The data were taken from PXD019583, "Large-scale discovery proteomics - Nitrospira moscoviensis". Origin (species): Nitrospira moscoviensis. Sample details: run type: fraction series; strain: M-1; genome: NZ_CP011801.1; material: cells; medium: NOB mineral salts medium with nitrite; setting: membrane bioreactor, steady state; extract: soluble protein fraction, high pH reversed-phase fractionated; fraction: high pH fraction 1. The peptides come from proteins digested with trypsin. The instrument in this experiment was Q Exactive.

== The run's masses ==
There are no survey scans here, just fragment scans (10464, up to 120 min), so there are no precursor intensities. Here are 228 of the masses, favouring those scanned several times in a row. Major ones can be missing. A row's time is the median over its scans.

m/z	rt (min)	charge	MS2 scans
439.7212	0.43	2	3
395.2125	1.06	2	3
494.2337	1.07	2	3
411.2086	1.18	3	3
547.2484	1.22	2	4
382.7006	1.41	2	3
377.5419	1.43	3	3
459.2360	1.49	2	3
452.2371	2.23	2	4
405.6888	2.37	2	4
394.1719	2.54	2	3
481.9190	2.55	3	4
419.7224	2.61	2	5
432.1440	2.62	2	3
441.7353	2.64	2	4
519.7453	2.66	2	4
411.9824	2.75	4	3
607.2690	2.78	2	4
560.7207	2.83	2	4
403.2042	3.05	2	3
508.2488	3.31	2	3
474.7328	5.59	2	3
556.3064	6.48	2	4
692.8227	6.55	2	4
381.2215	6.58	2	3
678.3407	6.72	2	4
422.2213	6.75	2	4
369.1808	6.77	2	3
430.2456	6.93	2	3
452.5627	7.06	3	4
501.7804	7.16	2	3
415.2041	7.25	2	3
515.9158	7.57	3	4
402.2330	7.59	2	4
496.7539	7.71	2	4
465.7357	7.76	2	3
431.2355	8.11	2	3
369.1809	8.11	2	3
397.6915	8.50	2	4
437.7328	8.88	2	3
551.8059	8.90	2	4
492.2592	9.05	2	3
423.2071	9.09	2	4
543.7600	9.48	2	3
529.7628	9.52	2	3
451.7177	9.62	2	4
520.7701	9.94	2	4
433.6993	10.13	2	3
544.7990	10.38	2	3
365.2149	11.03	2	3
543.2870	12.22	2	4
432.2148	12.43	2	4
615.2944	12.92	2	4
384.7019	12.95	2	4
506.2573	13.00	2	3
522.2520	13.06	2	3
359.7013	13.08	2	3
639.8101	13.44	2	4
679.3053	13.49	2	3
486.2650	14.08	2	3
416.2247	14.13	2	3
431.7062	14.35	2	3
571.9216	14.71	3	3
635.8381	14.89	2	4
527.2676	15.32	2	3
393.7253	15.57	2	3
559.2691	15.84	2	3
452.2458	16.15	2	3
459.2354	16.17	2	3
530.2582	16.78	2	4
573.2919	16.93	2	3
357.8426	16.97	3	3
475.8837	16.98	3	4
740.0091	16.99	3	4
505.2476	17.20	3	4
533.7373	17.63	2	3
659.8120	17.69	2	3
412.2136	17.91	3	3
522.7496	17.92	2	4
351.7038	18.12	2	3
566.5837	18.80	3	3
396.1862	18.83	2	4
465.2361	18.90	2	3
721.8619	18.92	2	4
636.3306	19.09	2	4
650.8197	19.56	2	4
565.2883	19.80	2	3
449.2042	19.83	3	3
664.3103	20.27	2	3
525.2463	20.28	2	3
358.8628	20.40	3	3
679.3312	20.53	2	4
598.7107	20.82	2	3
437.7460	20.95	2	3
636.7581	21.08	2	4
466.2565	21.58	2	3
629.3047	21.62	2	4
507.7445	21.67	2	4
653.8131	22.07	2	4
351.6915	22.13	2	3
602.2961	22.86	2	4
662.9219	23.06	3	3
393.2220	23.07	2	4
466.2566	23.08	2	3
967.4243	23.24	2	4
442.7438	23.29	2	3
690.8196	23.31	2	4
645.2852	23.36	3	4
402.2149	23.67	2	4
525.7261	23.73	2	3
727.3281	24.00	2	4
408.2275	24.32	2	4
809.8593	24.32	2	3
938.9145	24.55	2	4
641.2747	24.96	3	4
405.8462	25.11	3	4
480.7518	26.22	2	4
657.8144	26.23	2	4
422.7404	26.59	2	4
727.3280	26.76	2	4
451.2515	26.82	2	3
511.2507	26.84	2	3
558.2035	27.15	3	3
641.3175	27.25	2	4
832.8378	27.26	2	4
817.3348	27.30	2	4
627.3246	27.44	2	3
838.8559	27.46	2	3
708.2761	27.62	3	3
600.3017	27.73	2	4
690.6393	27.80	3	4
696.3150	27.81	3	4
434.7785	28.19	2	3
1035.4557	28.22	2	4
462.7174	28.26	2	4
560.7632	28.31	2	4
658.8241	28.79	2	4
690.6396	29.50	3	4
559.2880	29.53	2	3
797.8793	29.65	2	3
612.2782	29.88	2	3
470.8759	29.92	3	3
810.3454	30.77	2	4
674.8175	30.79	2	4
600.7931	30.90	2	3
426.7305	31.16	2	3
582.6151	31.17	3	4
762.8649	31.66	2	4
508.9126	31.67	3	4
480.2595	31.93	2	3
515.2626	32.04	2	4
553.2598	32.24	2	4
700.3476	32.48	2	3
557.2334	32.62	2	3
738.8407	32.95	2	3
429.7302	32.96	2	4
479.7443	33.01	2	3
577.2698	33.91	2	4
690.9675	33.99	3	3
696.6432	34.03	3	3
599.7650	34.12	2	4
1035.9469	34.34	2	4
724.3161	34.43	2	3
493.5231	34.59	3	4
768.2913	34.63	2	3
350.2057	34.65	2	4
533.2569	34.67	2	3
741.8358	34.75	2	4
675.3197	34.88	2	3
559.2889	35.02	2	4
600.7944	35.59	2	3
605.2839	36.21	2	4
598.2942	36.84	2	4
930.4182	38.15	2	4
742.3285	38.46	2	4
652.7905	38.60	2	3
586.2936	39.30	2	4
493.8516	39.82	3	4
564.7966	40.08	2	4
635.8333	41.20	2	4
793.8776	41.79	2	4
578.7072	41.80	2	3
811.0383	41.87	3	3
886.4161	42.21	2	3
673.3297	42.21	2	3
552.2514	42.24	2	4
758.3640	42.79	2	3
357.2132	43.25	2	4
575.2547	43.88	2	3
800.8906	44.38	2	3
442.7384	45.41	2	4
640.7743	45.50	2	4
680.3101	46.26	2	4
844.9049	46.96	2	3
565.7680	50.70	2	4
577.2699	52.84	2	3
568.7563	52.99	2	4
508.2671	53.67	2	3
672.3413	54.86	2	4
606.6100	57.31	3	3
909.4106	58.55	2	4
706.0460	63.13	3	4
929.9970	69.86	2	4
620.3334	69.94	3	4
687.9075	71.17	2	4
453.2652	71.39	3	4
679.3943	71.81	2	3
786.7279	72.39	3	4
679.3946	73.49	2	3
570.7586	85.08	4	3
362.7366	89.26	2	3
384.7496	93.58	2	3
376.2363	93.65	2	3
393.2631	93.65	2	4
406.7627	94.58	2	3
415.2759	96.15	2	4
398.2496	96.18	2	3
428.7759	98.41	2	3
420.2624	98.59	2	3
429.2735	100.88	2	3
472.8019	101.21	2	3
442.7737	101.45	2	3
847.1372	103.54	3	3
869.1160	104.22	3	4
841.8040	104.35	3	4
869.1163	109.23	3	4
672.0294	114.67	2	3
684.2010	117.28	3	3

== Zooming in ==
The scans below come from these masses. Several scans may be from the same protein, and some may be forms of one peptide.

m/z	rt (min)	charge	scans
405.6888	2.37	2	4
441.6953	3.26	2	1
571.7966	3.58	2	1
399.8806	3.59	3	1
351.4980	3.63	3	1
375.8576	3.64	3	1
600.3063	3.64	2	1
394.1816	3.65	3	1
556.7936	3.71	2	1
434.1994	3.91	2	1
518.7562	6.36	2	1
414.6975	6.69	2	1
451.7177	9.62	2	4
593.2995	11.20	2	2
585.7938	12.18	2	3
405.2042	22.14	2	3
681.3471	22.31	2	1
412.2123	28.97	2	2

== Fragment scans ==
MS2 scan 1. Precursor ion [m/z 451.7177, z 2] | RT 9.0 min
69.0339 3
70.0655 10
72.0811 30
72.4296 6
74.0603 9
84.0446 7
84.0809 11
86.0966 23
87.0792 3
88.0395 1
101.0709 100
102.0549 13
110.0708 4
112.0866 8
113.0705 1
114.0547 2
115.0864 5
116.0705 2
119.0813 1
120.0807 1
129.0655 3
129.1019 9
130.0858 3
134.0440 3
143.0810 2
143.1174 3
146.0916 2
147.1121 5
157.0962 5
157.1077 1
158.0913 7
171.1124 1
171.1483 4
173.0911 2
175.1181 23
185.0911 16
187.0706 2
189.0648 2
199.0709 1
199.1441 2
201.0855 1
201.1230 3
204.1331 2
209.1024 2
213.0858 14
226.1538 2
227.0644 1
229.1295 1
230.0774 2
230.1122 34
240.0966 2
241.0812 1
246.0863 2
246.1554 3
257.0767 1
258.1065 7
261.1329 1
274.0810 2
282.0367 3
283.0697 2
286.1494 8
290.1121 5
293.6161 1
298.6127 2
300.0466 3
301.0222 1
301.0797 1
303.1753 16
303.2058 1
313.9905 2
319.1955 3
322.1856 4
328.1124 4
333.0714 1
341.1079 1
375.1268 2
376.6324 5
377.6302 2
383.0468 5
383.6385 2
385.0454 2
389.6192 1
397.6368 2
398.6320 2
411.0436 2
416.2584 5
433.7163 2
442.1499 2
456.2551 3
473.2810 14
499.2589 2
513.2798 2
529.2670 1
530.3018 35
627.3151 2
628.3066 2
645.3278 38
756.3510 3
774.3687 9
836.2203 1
Identified fragments: 101.0709 -> a1, 645.3278 -> y7, 530.3018 -> y6, 230.1122 -> a2, 175.1181 -> y1, 86.0966 -> Imm-L/I, 303.1753 -> y3, 473.2810 -> y5, 102.0549 -> Imm-E, 774.3687 -> y8, 286.1494 -> y3-17, 112.0866 -> Imm-R-17, 84.0446 -> Imm-E-18, 158.0913 -> y1-17, 258.1065 -> b2, 416.2584 -> y4, 756.3510 -> y8-18, 129.0655 -> b1, 456.2551 -> y5-17, 143.1174 -> int. GI-28, 246.1554 -> y2, 627.3151 -> y7-18, 628.3066 -> y7-17, 230.0774 -> int. DGG, 513.2798 -> y6-17, 240.0966 -> b2-18, 229.1295 -> y2-17, 88.0395 -> Imm-D, 157.1077 -> y1-18, 171.1124 -> int. GI
Possible peptides:
  [+57.0215]-AEDGGIGAR | very likely
Protein: Putative Nitrite oxidoreductase, alpha subunit (NITMOv2_4538, A0A0K2GJY5)

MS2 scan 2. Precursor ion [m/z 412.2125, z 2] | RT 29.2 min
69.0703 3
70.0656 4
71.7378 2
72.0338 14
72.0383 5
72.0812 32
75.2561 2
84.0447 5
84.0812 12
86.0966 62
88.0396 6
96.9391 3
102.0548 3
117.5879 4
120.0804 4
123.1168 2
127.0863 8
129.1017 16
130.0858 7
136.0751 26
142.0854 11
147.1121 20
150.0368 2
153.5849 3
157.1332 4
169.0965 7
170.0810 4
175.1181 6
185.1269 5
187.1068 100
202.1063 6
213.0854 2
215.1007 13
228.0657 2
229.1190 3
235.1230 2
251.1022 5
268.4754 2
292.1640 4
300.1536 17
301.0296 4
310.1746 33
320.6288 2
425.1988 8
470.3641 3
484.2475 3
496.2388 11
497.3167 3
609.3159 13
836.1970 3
Identified fragments: 187.1068 -> a2, 86.0966 -> Imm-L/I, 310.1746 -> y2, 72.0812 -> Imm-V, 136.0751 -> Imm-Y, 147.1121 -> y1, 300.1536 -> int. IAD, 129.1017 -> y1-18, 609.3159 -> y5, 215.1007 -> b2, 84.0812 -> Imm-K-17, 496.2388 -> y4, 425.1988 -> y3, 130.0858 -> y1-17, 88.0396 -> a1, 185.1269 -> int. IA, 157.1332 -> int. IA-28, 292.1640 -> y2-18
Possible peptides:
  DVIADYK | near certain
Protein: a variant or close relative of Putative Nitrite oxidoreductase, alpha subunit (NITMOv2_4538, A0A0K2GJY5)

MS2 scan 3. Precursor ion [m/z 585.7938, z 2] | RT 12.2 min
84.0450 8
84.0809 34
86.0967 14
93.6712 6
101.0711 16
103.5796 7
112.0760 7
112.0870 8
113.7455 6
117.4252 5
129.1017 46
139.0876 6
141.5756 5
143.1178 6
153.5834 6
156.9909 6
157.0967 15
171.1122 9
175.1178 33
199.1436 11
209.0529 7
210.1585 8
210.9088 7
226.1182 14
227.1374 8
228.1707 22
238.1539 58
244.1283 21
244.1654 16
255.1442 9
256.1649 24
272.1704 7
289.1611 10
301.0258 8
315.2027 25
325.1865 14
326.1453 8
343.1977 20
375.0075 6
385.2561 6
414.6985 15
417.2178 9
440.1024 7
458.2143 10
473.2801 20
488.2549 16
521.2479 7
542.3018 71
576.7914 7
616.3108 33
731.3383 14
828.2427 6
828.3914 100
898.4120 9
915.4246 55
Identified fragments: 828.3914 -> y8, 238.1539 -> b2-18, 915.4246 -> y9, 129.1017 -> a1, 84.0809 -> Imm-K-17, 616.3108 -> y6, 175.1178 -> y1, 315.2027 -> a3, 256.1649 -> b2, 228.1707 -> a2, 343.1977 -> b3, 101.0711 -> Imm-Q, 488.2549 -> y5, 157.0967 -> b1, 414.6985 -> y8^2+, 325.1865 -> b3-18, 731.3383 -> y7, 458.2143 -> y9^2+, 289.1611 -> y3, 417.2178 -> y4, 112.0870 -> Imm-R-17, 84.0450 -> Imm-Q-17, 576.7914 -> p-18^2+
Possible peptides:
  [+27.9949]-KVSPDQAQGGR | likely
  K[+27.9949]VSPDQAQGGR | long shot
The site of the modification is ambiguous.
Protein: Putative Nitrite oxidoreductase, alpha subunit (NITMOv2_4538, A0A0K2GJY5)

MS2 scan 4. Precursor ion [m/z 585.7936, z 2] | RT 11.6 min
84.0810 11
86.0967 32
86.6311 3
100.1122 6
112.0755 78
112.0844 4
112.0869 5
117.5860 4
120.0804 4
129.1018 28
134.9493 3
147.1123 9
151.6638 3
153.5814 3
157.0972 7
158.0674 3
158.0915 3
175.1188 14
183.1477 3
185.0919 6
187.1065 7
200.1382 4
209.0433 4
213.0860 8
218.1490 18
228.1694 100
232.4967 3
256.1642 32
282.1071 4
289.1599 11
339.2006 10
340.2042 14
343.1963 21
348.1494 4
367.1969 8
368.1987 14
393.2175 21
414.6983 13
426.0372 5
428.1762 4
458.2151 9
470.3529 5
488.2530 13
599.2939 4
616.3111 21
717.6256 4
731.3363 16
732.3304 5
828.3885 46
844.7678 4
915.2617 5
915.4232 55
Identified fragments: 228.1694 -> a2, 915.4232 -> y9, 828.3885 -> y8, 256.1642 -> b2, 129.1018 -> a1, 343.1963 -> b3, 616.3111 -> y6, 731.3363 -> y7, 175.1188 -> y1, 414.6983 -> y8^2+, 488.2530 -> y5, 289.1599 -> y3, 458.2151 -> y9^2+, 213.0860 -> int. PD, 157.0972 -> int. SP-28, 187.1065 -> int. VS, 185.0919 -> int. SP, 112.0869 -> Imm-R-17, 428.1762 -> int. SPDQ, 158.0915 -> y1-17
Possible peptides:
  K[+27.9949]VSPDQAQGGR | likely
  [+27.9949]-KVSPDQAQGGR | long shot
The site of the modification is ambiguous.
Protein: Putative Nitrite oxidoreductase, alpha subunit (NITMOv2_4538, A0A0K2GJY5)

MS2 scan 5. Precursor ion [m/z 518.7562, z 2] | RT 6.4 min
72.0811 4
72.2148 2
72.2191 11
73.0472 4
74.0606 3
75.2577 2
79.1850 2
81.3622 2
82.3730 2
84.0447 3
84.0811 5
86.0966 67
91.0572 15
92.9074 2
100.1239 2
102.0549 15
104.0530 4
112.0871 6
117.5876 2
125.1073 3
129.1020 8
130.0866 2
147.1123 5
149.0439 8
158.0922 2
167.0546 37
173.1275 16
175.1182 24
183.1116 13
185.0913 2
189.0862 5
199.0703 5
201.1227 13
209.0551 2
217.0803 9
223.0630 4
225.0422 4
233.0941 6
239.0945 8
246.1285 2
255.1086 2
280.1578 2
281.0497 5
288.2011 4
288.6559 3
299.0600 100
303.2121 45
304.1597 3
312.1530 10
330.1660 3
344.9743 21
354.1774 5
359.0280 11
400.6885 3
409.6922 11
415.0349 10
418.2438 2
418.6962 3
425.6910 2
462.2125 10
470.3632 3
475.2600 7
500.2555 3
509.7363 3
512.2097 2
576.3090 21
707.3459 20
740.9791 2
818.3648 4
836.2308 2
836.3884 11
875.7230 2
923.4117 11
Identified fragments: 86.0966 -> Imm-L/I, 303.2121 -> y2, 175.1182 -> y1, 576.3090 -> y5, 707.3459 -> y6, 173.1275 -> a2, 102.0549 -> Imm-E, 201.1227 -> b2, 183.1116 -> b2-18, 836.3884 -> y7, 409.6922 -> y7-18^2+, 923.4117 -> y8, 312.1530 -> b3-18, 462.2125 -> y8^2+, 217.0803 -> int. SE, 475.2600 -> y4, 112.0871 -> Imm-R-17, 233.0941 -> int. MT, 354.1774 -> y6^2+, 189.0862 -> int. SE-28, 84.0811 -> Imm-K-17, 199.0703 -> int. SE-18, 104.0530 -> Imm-M, 288.6559 -> y5^2+, 84.0447 -> Imm-E-18, 330.1660 -> b3, 74.0606 -> Imm-T, 418.6962 -> y7^2+, 158.0922 -> y1-17, 418.2438 -> y3
Possible peptides:
  LSEMTGDKR | near certain
Protein: a variant or close relative of Putative Nitrite oxidoreductase, alpha subunit (NITMOv2_4538, A0A0K2GJY5)

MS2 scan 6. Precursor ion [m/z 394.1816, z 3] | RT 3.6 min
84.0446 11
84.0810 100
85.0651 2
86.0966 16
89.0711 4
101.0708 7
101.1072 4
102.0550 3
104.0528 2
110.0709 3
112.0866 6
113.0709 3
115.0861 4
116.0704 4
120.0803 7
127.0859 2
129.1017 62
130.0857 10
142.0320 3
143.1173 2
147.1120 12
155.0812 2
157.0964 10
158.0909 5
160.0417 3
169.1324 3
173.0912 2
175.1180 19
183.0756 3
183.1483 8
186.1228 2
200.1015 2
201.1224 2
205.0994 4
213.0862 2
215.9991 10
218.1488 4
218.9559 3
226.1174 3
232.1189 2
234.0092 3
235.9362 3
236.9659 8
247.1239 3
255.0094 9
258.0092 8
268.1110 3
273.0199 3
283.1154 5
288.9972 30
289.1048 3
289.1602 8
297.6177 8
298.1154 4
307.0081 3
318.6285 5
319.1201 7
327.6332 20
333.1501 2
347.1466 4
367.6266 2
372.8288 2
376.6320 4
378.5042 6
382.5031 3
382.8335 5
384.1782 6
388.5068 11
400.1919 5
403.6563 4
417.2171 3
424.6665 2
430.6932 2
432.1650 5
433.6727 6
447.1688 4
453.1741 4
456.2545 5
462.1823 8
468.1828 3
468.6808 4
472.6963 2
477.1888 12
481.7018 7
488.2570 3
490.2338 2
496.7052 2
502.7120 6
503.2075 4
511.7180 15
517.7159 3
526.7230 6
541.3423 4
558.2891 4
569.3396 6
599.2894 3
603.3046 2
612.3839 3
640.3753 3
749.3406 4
Identified fragments: 84.0810 -> Imm-K-17, 175.1180 -> y1, 477.1888 -> y9^2+, 388.5068 -> p-17^3+, 84.0446 -> Imm-Q-17, 289.1602 -> y3, 101.0708 -> Imm-Q, 112.0866 -> Imm-R-17, 433.6727 -> y8^2+, 526.7230 -> y10^2+, 283.1154 -> b5^2+, 400.1919 -> y4-17, 158.0909 -> y1-17, 376.6320 -> y7-17^2+, 101.1072 -> a1, 347.1466 -> b6^2+, 517.7159 -> y10-18^2+, 417.2171 -> y4, 468.1828 -> y9-18^2+, 488.2570 -> y5, 599.2894 -> y6-17, 424.6665 -> y8-18^2+
Possible peptides:
  KVSPDQAQGGR and a calcium ion in place of two protons (+37.947 Da), position not fixed by the fragments | very likely
Protein: Putative Nitrite oxidoreductase, alpha subunit (NITMOv2_4538, A0A0K2GJY5)

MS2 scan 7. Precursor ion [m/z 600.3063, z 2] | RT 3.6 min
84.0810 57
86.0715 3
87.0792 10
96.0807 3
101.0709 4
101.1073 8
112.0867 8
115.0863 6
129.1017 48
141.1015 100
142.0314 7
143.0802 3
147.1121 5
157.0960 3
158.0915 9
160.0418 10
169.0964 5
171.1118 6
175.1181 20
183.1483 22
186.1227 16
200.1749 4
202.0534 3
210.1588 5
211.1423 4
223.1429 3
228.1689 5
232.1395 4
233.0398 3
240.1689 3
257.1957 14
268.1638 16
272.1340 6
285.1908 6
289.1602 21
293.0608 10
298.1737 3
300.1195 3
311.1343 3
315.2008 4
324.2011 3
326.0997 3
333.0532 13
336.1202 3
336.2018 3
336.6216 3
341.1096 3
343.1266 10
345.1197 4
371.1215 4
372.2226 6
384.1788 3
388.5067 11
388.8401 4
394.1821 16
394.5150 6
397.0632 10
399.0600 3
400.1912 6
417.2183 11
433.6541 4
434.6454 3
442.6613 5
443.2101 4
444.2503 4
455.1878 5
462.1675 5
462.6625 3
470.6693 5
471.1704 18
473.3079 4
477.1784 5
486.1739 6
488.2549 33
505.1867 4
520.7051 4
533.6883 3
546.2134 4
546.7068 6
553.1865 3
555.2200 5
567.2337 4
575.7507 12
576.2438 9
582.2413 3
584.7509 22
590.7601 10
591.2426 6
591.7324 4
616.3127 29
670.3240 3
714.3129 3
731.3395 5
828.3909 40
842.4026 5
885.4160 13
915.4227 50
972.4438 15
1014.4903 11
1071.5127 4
Relative to scan 6, the neutral mass is about 19.08 Da heavier. The peaks in common include that scan's y1, y3, y4 and y5.
Identified fragments: 84.0810 -> Imm-K-17, 915.4227 -> y9, 828.3909 -> y8, 488.2549 -> y5, 616.3127 -> y6, 289.1602 -> y3, 175.1181 -> y1, 268.1638 -> b2-17, 186.1227 -> b1, 257.1957 -> a2, 1014.4903 -> y10, 417.2183 -> y4, 158.0915 -> y1-17, 112.0867 -> Imm-R-17, 101.1073 -> Imm-K, 400.1912 -> y4-17, 272.1340 -> y3-17, 285.1908 -> b2, 372.2226 -> b3, 731.3395 -> y7, 232.1395 -> y2, 101.0709 -> Imm-Q, 714.3129 -> y7-17, 300.1195 -> int. SPD
Possible peptides:
  [+57.0215]-KVSPDQAQGGR | toss-up
  K[+57.0215]VSPDQAQGGR | long shot
The site of the modification is ambiguous.
Protein: Putative Nitrite oxidoreductase, alpha subunit (NITMOv2_4538, A0A0K2GJY5), if the peptide is right

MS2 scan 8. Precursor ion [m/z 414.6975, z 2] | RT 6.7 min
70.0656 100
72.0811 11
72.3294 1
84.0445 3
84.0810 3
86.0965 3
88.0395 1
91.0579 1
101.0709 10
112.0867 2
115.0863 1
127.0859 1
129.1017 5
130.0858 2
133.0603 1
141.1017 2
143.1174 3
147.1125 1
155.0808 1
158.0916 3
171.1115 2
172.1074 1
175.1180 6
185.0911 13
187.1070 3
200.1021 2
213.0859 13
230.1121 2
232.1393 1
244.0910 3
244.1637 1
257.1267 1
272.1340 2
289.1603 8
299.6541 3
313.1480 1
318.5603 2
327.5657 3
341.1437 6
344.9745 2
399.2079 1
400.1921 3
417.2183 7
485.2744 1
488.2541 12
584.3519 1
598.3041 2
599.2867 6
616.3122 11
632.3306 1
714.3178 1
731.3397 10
Compared with scan 6, this peptide measures about 352.14 Da lighter. The peaks in common include that scan's y1, y3, y4 and y5.
Identified fragments: 70.0656 -> Imm-P, 185.0911 -> a2, 213.0859 -> b2, 488.2541 -> y5, 616.3122 -> y6, 101.0709 -> Imm-Q, 731.3397 -> y7, 289.1603 -> y3, 417.2183 -> y4, 599.2867 -> y6-17, 175.1180 -> y1, 341.1437 -> b3, 400.1921 -> y4-17, 158.0916 -> y1-17, 84.0445 -> Imm-Q-17, 244.0910 -> int. DQ, 112.0867 -> Imm-R-17, 272.1340 -> y3-17, 200.1021 -> int. QA, 714.3178 -> y7-17, 232.1393 -> y2, 313.1480 -> a3, 399.2079 -> y4-18, 172.1074 -> int. QA-28, 88.0395 -> Imm-D
Possible peptides:
  PDQAQGGR | very likely
Protein: Putative Nitrite oxidoreductase, alpha subunit (NITMOv2_4538, A0A0K2GJY5)

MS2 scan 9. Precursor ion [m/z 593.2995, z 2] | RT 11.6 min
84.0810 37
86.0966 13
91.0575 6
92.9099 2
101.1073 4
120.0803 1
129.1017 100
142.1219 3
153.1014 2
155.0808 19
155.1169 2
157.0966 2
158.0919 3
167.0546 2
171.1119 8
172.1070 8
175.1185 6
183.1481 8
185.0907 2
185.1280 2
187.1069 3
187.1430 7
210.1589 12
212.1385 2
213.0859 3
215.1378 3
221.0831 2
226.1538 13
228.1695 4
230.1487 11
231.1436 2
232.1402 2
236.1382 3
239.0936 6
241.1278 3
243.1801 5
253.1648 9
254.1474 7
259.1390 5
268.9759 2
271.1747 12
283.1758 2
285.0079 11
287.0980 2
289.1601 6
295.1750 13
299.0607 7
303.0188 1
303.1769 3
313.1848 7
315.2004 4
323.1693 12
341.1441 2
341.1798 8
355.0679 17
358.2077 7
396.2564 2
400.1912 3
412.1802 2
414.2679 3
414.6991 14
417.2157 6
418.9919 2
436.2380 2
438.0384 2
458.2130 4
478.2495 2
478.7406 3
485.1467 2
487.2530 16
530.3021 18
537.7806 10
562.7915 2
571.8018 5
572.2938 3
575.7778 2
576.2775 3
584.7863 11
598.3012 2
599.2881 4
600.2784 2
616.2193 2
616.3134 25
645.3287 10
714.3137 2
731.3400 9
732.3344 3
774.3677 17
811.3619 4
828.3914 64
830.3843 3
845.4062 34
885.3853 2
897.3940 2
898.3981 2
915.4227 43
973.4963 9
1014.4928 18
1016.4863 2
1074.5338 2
Relative to scan 6, this peptide measures about 5.06 Da heavier. Shared peaks include that scan's y1, y3 and y4.
Identified fragments: 828.3914 -> y8, 915.4227 -> y9, 84.0810 -> Imm-K-17, 616.3134 -> y6, 1014.4928 -> y10, 414.6991 -> y8^2+, 271.1747 -> b2, 584.7863 -> p-17^2+, 253.1648 -> b2-18, 731.3400 -> y7, 341.1798 -> b3-17, 172.1070 -> b1, 254.1474 -> b2-17, 358.2077 -> b3, 289.1601 -> y3, 417.2157 -> y4, 175.1185 -> y1, 243.1801 -> a2, 458.2130 -> y9^2+, 599.2881 -> y6-17, 811.3619 -> y8-17, 101.1073 -> Imm-K, 158.0919 -> y1-17, 400.1912 -> y4-17, 714.3137 -> y7-17, 341.1441 -> int. PDQ, 898.3981 -> y9-17, 412.1802 -> int. PDQA, 232.1402 -> y2
Possible peptides:
  [+43.0058]-KVSPDQAQGGR | very likely
Protein: Putative Nitrite oxidoreductase, alpha subunit (NITMOv2_4538, A0A0K2GJY5)

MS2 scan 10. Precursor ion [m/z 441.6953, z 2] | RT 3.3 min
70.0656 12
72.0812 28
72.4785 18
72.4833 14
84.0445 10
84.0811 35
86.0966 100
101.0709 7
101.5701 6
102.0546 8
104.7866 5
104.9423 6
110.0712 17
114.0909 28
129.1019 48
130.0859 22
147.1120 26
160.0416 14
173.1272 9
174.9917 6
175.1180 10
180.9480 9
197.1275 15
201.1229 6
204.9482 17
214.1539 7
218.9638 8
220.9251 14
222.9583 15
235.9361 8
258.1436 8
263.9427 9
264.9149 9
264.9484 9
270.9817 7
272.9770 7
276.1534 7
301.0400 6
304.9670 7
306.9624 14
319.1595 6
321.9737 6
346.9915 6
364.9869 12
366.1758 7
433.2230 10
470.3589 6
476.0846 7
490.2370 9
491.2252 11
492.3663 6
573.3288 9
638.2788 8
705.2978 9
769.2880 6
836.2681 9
Identified fragments: 86.0966 -> Imm-L/I, 129.1019 -> y1-18, 84.0811 -> Imm-K-17, 147.1120 -> y1, 130.0859 -> y1-17, 173.1272 -> a2, 769.2880 -> y7, 319.1595 -> y3, 201.1229 -> b2
Possible peptides:
  LSDM[+15.9949]TGDK | very likely
Protein: Putative Nitrite oxidoreductase, alpha subunit (NITMOv2_4538, A0A0K2GJY5)

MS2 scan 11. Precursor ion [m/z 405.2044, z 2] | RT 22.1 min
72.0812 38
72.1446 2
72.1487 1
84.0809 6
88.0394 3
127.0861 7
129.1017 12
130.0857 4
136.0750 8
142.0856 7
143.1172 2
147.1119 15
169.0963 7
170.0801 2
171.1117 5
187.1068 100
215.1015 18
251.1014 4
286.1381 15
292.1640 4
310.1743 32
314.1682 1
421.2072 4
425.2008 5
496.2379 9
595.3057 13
Identified fragments: 187.1068 -> a2, 72.0812 -> Imm-V, 310.1743 -> y2, 215.1015 -> b2, 147.1119 -> y1, 286.1381 -> int. VAD, 595.3057 -> y5, 129.1017 -> y1-18, 496.2379 -> y4, 136.0750 -> Imm-Y, 84.0809 -> Imm-K-17, 425.2008 -> y3, 171.1117 -> int. VA, 130.0857 -> y1-17, 292.1640 -> y2-18, 88.0394 -> a1, 143.1172 -> int. VA-28, 314.1682 -> b3
Possible peptides:
  DVVADYK | near certain
Protein: Putative Nitrite oxidoreductase, alpha subunit (NITMOv2_4538, A0A0K2GJY5)

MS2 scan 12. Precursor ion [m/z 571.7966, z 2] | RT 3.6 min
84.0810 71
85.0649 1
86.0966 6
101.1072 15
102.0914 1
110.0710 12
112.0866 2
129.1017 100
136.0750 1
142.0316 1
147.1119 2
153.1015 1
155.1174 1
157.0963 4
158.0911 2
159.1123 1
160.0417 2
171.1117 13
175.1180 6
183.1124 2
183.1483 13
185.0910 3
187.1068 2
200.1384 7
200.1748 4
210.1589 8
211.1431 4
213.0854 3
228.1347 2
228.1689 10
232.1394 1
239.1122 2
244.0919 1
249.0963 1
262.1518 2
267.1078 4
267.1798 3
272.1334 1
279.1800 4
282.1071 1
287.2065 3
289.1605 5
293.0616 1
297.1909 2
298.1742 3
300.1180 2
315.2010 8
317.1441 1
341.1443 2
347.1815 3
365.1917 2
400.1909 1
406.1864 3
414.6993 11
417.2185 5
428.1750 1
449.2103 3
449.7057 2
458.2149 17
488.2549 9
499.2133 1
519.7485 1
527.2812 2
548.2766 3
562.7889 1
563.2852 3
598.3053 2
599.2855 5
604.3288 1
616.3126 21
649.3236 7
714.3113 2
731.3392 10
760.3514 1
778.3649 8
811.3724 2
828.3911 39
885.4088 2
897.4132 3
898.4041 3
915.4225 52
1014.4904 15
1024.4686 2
Against scan 6, this peptide measures about 37.94 Da lighter. Recurring here: that scan's y1, y3, y4 and y5. Moved by the same mass, divided by the ion's charge: that scan's y8^2+ to 414.6993, y9^2+ to 458.2149.
Identified fragments: 84.0810 -> Imm-K-17, 915.4225 -> y9, 828.3911 -> y8, 616.3126 -> y6, 458.2149 -> y9^2+, 101.1072 -> a1, 1014.4904 -> y10, 414.6993 -> y8^2+, 731.3392 -> y7, 228.1689 -> b2, 488.2549 -> y5, 315.2010 -> b3, 210.1589 -> b2-18, 175.1180 -> y1, 417.2185 -> y4, 289.1605 -> y3, 599.2855 -> y6-17, 211.1431 -> b2-17, 200.1748 -> a2, 157.0963 -> int. SP-28, 185.0910 -> int. SP, 287.2065 -> a3, 898.4041 -> y9-17, 897.4132 -> y9-18, 406.1864 -> y8-17^2+, 449.2103 -> y9-18^2+, 563.2852 -> p-17^2+, 298.1742 -> b3-17, 213.0854 -> int. PD, 341.1443 -> int. PDQ, 158.0911 -> y1-17, 300.1180 -> int. SPD, 449.7057 -> y9-17^2+, 811.3724 -> y8-17, 527.2812 -> b5, 714.3113 -> y7-17, 297.1909 -> b3-18, 187.1068 -> int. VS, 112.0866 -> Imm-R-17, 562.7889 -> p-18^2+, 428.1750 -> int. SPDQ, 400.1909 -> y4-17, 282.1071 -> int. SPD-18, 244.0919 -> int. DQ, 159.1123 -> int. VS-28, 272.1334 -> y3-17, 232.1394 -> y2
Possible peptides:
  KVSPDQAQGGR | near certain
Protein: Putative Nitrite oxidoreductase, alpha subunit (NITMOv2_4538, A0A0K2GJY5)
Probable co-eluting peptide: NIHETGTAGSR, charge 2, m/z 571.78; its peaks: 228.1347 -> b2, 262.1518 -> y2, 365.1917 -> b3, 548.2766 -> y6, 649.3236 -> y7, 778.3649 -> y8

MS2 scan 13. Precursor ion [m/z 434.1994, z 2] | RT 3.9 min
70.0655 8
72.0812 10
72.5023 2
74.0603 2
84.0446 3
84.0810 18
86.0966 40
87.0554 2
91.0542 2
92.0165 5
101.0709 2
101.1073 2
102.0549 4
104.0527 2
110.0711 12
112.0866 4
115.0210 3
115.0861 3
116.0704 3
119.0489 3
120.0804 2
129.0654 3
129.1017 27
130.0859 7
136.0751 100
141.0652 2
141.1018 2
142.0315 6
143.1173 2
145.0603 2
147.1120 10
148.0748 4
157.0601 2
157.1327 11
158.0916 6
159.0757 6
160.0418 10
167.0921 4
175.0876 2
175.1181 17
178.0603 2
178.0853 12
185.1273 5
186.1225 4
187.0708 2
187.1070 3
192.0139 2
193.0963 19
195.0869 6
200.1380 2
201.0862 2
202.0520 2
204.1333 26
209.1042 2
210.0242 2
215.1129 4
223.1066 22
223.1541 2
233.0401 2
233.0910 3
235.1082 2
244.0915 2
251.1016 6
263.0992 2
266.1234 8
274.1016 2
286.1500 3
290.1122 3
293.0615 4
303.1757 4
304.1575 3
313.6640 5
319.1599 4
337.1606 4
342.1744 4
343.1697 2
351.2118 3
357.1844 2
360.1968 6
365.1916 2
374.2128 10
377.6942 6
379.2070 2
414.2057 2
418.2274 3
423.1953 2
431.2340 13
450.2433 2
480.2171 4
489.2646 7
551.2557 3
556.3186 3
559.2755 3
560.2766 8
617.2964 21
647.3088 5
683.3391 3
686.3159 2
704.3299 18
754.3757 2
Identified fragments: no ion series assigned
Possible peptides: unassigned

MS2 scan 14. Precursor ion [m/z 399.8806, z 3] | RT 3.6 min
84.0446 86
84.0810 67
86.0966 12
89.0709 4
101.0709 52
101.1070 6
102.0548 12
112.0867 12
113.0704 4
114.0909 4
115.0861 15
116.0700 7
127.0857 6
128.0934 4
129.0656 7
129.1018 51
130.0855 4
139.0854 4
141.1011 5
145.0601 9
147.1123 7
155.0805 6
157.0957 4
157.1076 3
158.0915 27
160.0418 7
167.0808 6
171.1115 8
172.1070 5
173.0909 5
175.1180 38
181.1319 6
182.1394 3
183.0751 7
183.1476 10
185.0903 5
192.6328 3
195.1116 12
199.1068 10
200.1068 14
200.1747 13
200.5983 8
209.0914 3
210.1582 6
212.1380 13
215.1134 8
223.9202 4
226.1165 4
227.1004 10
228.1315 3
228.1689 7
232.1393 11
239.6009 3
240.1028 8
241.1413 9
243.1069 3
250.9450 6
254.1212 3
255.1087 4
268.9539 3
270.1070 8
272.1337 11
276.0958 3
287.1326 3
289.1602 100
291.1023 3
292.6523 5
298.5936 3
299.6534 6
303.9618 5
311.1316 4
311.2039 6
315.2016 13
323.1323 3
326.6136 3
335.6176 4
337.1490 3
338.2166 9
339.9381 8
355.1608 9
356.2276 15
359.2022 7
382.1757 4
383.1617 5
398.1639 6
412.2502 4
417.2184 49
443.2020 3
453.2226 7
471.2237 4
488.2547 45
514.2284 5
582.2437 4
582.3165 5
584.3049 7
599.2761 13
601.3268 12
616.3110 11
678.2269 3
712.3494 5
Identified fragments: 289.1602 -> y3, 84.0446 -> Imm-E-18, 84.0810 -> Imm-K-17, 101.0709 -> Imm-Q, 417.2184 -> y4, 488.2547 -> y5, 175.1180 -> y1, 158.0915 -> y1-17, 356.2276 -> b3, 200.1747 -> a2, 102.0548 -> Imm-E, 112.0867 -> Imm-R-17, 272.1337 -> y3-17, 232.1393 -> y2, 616.3110 -> y6, 355.1608 -> int. QPE, 338.2166 -> b3-18, 215.1134 -> y2-17, 200.5983 -> y4-17^2+, 228.1689 -> b2, 101.1070 -> a1, 210.1582 -> b2-18, 582.3165 -> b5, 471.2237 -> y5-17, 243.1069 -> int. QGG, 157.1076 -> y1-18, 337.1490 -> int. QPE-18
Possible peptides:
  KVQPEQAQGGR | near certain
Protein: a variant or close relative of Putative Nitrite oxidoreductase, alpha subunit (NITMOv2_4538, A0A0K2GJY5)

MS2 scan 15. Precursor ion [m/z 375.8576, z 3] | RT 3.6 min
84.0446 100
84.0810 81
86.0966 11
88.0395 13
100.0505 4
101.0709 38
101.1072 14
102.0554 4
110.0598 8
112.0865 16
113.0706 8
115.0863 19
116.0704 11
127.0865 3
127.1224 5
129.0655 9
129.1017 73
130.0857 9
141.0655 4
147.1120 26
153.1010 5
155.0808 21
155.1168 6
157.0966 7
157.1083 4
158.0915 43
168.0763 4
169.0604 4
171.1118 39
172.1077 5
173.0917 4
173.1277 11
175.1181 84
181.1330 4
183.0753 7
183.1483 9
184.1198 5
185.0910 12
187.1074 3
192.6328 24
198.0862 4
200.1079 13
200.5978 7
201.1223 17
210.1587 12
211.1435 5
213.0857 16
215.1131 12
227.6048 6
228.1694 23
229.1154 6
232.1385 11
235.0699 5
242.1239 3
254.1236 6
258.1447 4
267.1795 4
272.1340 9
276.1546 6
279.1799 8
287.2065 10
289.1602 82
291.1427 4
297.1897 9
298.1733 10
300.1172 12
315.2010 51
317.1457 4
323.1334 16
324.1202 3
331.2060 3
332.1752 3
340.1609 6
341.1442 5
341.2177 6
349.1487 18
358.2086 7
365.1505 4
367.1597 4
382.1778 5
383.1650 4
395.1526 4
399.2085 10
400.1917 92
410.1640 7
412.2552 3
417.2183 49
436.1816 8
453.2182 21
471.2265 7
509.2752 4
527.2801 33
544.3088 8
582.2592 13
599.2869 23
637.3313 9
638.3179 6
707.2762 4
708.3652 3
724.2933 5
Relative to scan 12, this peptide measures about 17.03 Da lighter. The peaks in common include scan 12's b2, b3, b5, y1, y2 and y3. Moved by the same mass: that scan's y4 to 400.1917, y5 to 471.2265, y6 to 599.2869.
Identified fragments: 84.0446 -> Imm-Q-17, 400.1917 -> y4, 175.1181 -> y1, 289.1602 -> y3, 84.0810 -> Imm-K-17, 315.2010 -> b3, 158.0915 -> y1-17, 101.0709 -> Imm-Q, 527.2801 -> b5, 228.1694 -> b2, 599.2869 -> y6, 349.1487 -> y7-17^2+, 112.0865 -> Imm-R-17, 101.1072 -> a1, 88.0395 -> Imm-D, 582.2592 -> y6-17, 210.1587 -> b2-18, 300.1172 -> int. SPD, 215.1131 -> y2-17, 232.1385 -> y2, 298.1733 -> b3-17, 287.2065 -> a3, 272.1340 -> y3-17, 637.3313 -> b6-18, 297.1897 -> b3-18, 200.5978 -> y4^2+, 471.2265 -> y5, 227.6048 -> y5-17^2+, 211.1435 -> b2-17, 341.1442 -> int. PDQ, 383.1650 -> y4-17, 157.1083 -> y1-18, 412.2552 -> b4, 708.3652 -> b7-18
Possible peptides:
  KVSPDQAQ[-17.0265]GGR | likely
  KVSPDQ[-17.0265]AQGGR | long shot
The site of the modification is ambiguous.
Protein: Putative Nitrite oxidoreductase, alpha subunit (NITMOv2_4538, A0A0K2GJY5), if the peptide is right

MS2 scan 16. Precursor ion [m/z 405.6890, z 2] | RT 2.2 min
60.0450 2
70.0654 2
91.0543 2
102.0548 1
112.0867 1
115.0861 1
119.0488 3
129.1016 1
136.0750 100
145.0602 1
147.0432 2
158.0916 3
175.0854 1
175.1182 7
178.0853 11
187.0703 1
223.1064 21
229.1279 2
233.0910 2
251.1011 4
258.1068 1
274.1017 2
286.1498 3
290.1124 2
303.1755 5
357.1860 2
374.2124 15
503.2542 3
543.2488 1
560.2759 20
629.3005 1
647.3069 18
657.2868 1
Identified fragments: 136.0750 -> Imm-Y, 223.1064 -> a2, 560.2759 -> y6, 647.3069 -> y7, 374.2124 -> y4, 175.1182 -> y1, 303.1755 -> y3, 251.1011 -> b2, 286.1498 -> y3-17, 503.2542 -> y5, 158.0916 -> y1-17, 357.1860 -> y4-17, 233.0910 -> b2-18, 274.1017 -> int. SGE, 229.1279 -> y2-17, 290.1124 -> b3-18, 60.0450 -> Imm-S, 629.3005 -> y7-18, 187.0703 -> int. GE, 543.2488 -> y6-17, 112.0867 -> Imm-R-17, 102.0548 -> Imm-E, 145.0602 -> int. SG, 258.1068 -> int. GEA
Possible peptides:
  YSGEAGAR | near certain
Protein: Putative Nitrite oxidoreductase, alpha subunit (NITMOv2_4538, A0A0K2GJY5)

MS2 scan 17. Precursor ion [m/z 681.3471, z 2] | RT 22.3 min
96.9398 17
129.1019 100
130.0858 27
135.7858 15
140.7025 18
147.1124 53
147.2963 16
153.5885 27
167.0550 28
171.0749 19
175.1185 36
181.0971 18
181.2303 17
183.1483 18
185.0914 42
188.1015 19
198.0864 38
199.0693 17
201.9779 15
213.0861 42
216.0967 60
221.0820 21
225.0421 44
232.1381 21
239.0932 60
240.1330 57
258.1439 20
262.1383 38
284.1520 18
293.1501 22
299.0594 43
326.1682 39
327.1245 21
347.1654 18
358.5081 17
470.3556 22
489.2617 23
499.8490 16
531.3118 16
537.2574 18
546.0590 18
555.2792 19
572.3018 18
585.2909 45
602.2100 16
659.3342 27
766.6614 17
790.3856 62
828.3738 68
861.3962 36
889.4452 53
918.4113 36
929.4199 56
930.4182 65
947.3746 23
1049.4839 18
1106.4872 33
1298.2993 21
Identified fragments: 129.1019 -> y1-18, 790.3856 -> y7, 216.0967 -> b2, 147.1124 -> y1, 889.4452 -> y8, 262.1383 -> y2, 198.0864 -> b2-18, 130.0858 -> y1-17, 659.3342 -> b6, 489.2617 -> y4, 327.1245 -> b3-18, 188.1015 -> a2, 555.2792 -> b5-17, 572.3018 -> b5, 199.0693 -> b2-17
Possible peptides:
  NTEKVSVDNLDK | near certain
Protein: S-adenosylmethionine synthase (metK, A0A0K2G880)

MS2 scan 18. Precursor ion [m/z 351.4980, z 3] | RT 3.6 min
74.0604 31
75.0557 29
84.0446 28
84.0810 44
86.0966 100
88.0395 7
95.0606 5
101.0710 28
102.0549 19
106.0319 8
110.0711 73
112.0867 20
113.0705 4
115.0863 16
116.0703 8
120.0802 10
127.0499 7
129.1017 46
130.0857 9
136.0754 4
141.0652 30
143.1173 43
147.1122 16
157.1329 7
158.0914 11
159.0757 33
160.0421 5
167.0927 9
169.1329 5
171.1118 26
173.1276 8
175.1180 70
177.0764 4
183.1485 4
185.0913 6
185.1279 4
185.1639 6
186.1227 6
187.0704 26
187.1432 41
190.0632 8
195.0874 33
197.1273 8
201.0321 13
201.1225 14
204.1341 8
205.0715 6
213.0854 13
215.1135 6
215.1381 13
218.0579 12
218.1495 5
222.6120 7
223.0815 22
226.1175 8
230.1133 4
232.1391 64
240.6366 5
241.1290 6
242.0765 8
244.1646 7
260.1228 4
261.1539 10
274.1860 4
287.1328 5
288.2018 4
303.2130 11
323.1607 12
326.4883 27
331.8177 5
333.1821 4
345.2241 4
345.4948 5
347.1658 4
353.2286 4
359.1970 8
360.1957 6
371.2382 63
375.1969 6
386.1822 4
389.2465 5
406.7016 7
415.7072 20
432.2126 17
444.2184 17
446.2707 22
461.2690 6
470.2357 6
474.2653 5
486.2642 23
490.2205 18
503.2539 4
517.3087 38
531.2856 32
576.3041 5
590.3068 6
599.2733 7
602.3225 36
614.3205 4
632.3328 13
Identified fragments: 110.0711 -> Imm-H, 175.1180 -> y1, 232.1391 -> y2, 195.0874 -> a2, 74.0604 -> Imm-T, 84.0446 -> Imm-E-18, 223.0815 -> b2, 112.0867 -> Imm-R-17, 415.7072 -> y7^2+, 102.0549 -> Imm-E, 444.2184 -> y4, 323.1607 -> y8^3+, 158.0914 -> y1-17, 88.0395 -> Imm-D, 222.6120 -> y4^2+, 406.7016 -> y7-18^2+, 205.0715 -> b2-18, 215.1135 -> y2-17, 470.2357 -> int. TRPD, 345.4948 -> p-18^3+, 347.1658 -> y3
Possible peptides:
  [+27.9949]-GHETRPDGR | very likely
Protein: Putative Nitrite oxidoreductase, alpha subunit (NITMOv2_4538, A0A0K2GJY5)

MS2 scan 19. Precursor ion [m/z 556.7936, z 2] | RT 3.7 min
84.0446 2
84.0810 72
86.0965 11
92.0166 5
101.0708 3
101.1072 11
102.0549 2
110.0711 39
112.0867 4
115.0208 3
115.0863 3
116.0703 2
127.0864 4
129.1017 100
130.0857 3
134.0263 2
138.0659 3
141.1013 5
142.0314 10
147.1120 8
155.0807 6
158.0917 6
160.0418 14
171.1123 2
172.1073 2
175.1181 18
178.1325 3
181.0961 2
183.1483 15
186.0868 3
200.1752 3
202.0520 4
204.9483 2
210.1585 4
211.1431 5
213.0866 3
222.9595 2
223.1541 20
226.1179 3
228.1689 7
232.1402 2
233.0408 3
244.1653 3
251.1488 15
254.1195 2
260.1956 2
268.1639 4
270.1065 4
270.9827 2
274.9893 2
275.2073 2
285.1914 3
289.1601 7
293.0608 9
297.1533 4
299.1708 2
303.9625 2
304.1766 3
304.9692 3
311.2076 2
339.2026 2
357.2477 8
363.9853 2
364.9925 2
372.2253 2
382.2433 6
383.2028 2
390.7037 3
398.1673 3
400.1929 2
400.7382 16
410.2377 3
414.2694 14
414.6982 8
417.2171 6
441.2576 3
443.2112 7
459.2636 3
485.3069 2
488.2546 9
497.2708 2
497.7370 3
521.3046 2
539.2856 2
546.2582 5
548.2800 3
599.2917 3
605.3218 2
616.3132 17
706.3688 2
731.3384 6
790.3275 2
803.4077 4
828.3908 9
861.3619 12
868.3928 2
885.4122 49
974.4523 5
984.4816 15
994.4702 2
Compared with scan 8, the neutral mass is about 284.19 Da heavier. Recurring here: scan 8's y1, y2, y3, y4, y5, y6 and y7. Moved by the same mass: that scan's b2 to 497.2708 (b5 here).
Identified fragments: 84.0810 -> Imm-K-17, 885.4122 -> y9, 175.1181 -> y1, 616.3132 -> y6, 984.4816 -> y10, 101.1072 -> a1, 828.3908 -> y8, 488.2546 -> y5, 414.6982 -> y8^2+, 443.2112 -> y9^2+, 228.1689 -> b2, 289.1601 -> y3, 382.2433 -> b4, 731.3384 -> y7, 158.0917 -> y1-17, 417.2171 -> y4, 211.1431 -> b2-17, 210.1585 -> b2-18, 112.0867 -> Imm-R-17, 270.1065 -> int. GPD, 268.1639 -> b3-17, 548.2800 -> p-17^2+, 599.2917 -> y6-17, 285.1914 -> b3, 398.1673 -> int. GPDQ, 200.1752 -> a2, 101.0708 -> Imm-Q, 497.2708 -> b5, 400.1929 -> y4-17, 868.3928 -> y9-17, 232.1402 -> y2, 84.0446 -> Imm-Q-17
Possible peptides:
  KVGPDQAQGGR | near certain
Protein: a variant or close relative of Putative Nitrite oxidoreductase, alpha subunit (NITMOv2_4538, A0A0K2GJY5)

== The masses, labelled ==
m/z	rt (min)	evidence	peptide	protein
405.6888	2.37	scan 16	YSGEAGAR	Putative Nitrite oxidoreductase, alpha subunit (A0A0K2GJY5)
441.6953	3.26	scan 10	LSDM[+15.9949]TGDK	Putative Nitrite oxidoreductase, alpha subunit (A0A0K2GJY5)
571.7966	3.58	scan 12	KVSPDQAQGGR	Putative Nitrite oxidoreductase, alpha subunit (A0A0K2GJY5)
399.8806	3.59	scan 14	KVQPEQAQGGR	a variant or close relative of Putative Nitrite oxidoreductase, alpha subunit (A0A0K2GJY5)
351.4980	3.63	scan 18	[+27.9949]-GHETRPDGR	Putative Nitrite oxidoreductase, alpha subunit (A0A0K2GJY5)
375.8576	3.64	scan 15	KVSPDQAQ[-17.0265]GGR (uncertain)	Putative Nitrite oxidoreductase, alpha subunit (A0A0K2GJY5), if the peptide is right
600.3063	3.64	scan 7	[+57.0215]-KVSPDQAQGGR (uncertain)	Putative Nitrite oxidoreductase, alpha subunit (A0A0K2GJY5), if the peptide is right
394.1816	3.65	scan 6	KVSPDQAQGGR with a calcium ion in place of two protons (+37.947 Da) (unlocalised)	Putative Nitrite oxidoreductase, alpha subunit (A0A0K2GJY5)
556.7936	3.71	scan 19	KVGPDQAQGGR	a variant or close relative of Putative Nitrite oxidoreductase, alpha subunit (A0A0K2GJY5)
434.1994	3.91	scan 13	unassigned	-
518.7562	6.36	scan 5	LSEMTGDKR	a variant or close relative of Putative Nitrite oxidoreductase, alpha subunit (A0A0K2GJY5)
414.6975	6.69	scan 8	PDQAQGGR	Putative Nitrite oxidoreductase, alpha subunit (A0A0K2GJY5)
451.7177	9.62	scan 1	[+57.0215]-AEDGGIGAR	Putative Nitrite oxidoreductase, alpha subunit (A0A0K2GJY5)
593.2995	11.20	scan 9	[+43.0058]-KVSPDQAQGGR	Putative Nitrite oxidoreductase, alpha subunit (A0A0K2GJY5)
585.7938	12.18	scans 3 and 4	[+27.9949]-KVSPDQAQGGR (site uncertain)	Putative Nitrite oxidoreductase, alpha subunit (A0A0K2GJY5)
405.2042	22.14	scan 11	DVVADYK	Putative Nitrite oxidoreductase, alpha subunit (A0A0K2GJY5)
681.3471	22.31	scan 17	NTEKVSVDNLDK	metK
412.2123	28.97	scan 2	DVIADYK	a variant or close relative of Putative Nitrite oxidoreductase, alpha subunit (A0A0K2GJY5)

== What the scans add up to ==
- Scans 1, 2, 3, 4, 5, 6, 8, 9, 10, 11, 12, 14, 16, 18 and 19: 11 peptides of Putative Nitrite oxidoreductase, alpha subunit (NITMOv2_4538, A0A0K2GJY5) or of its close relatives. Scans 7 and 15 may belong here too.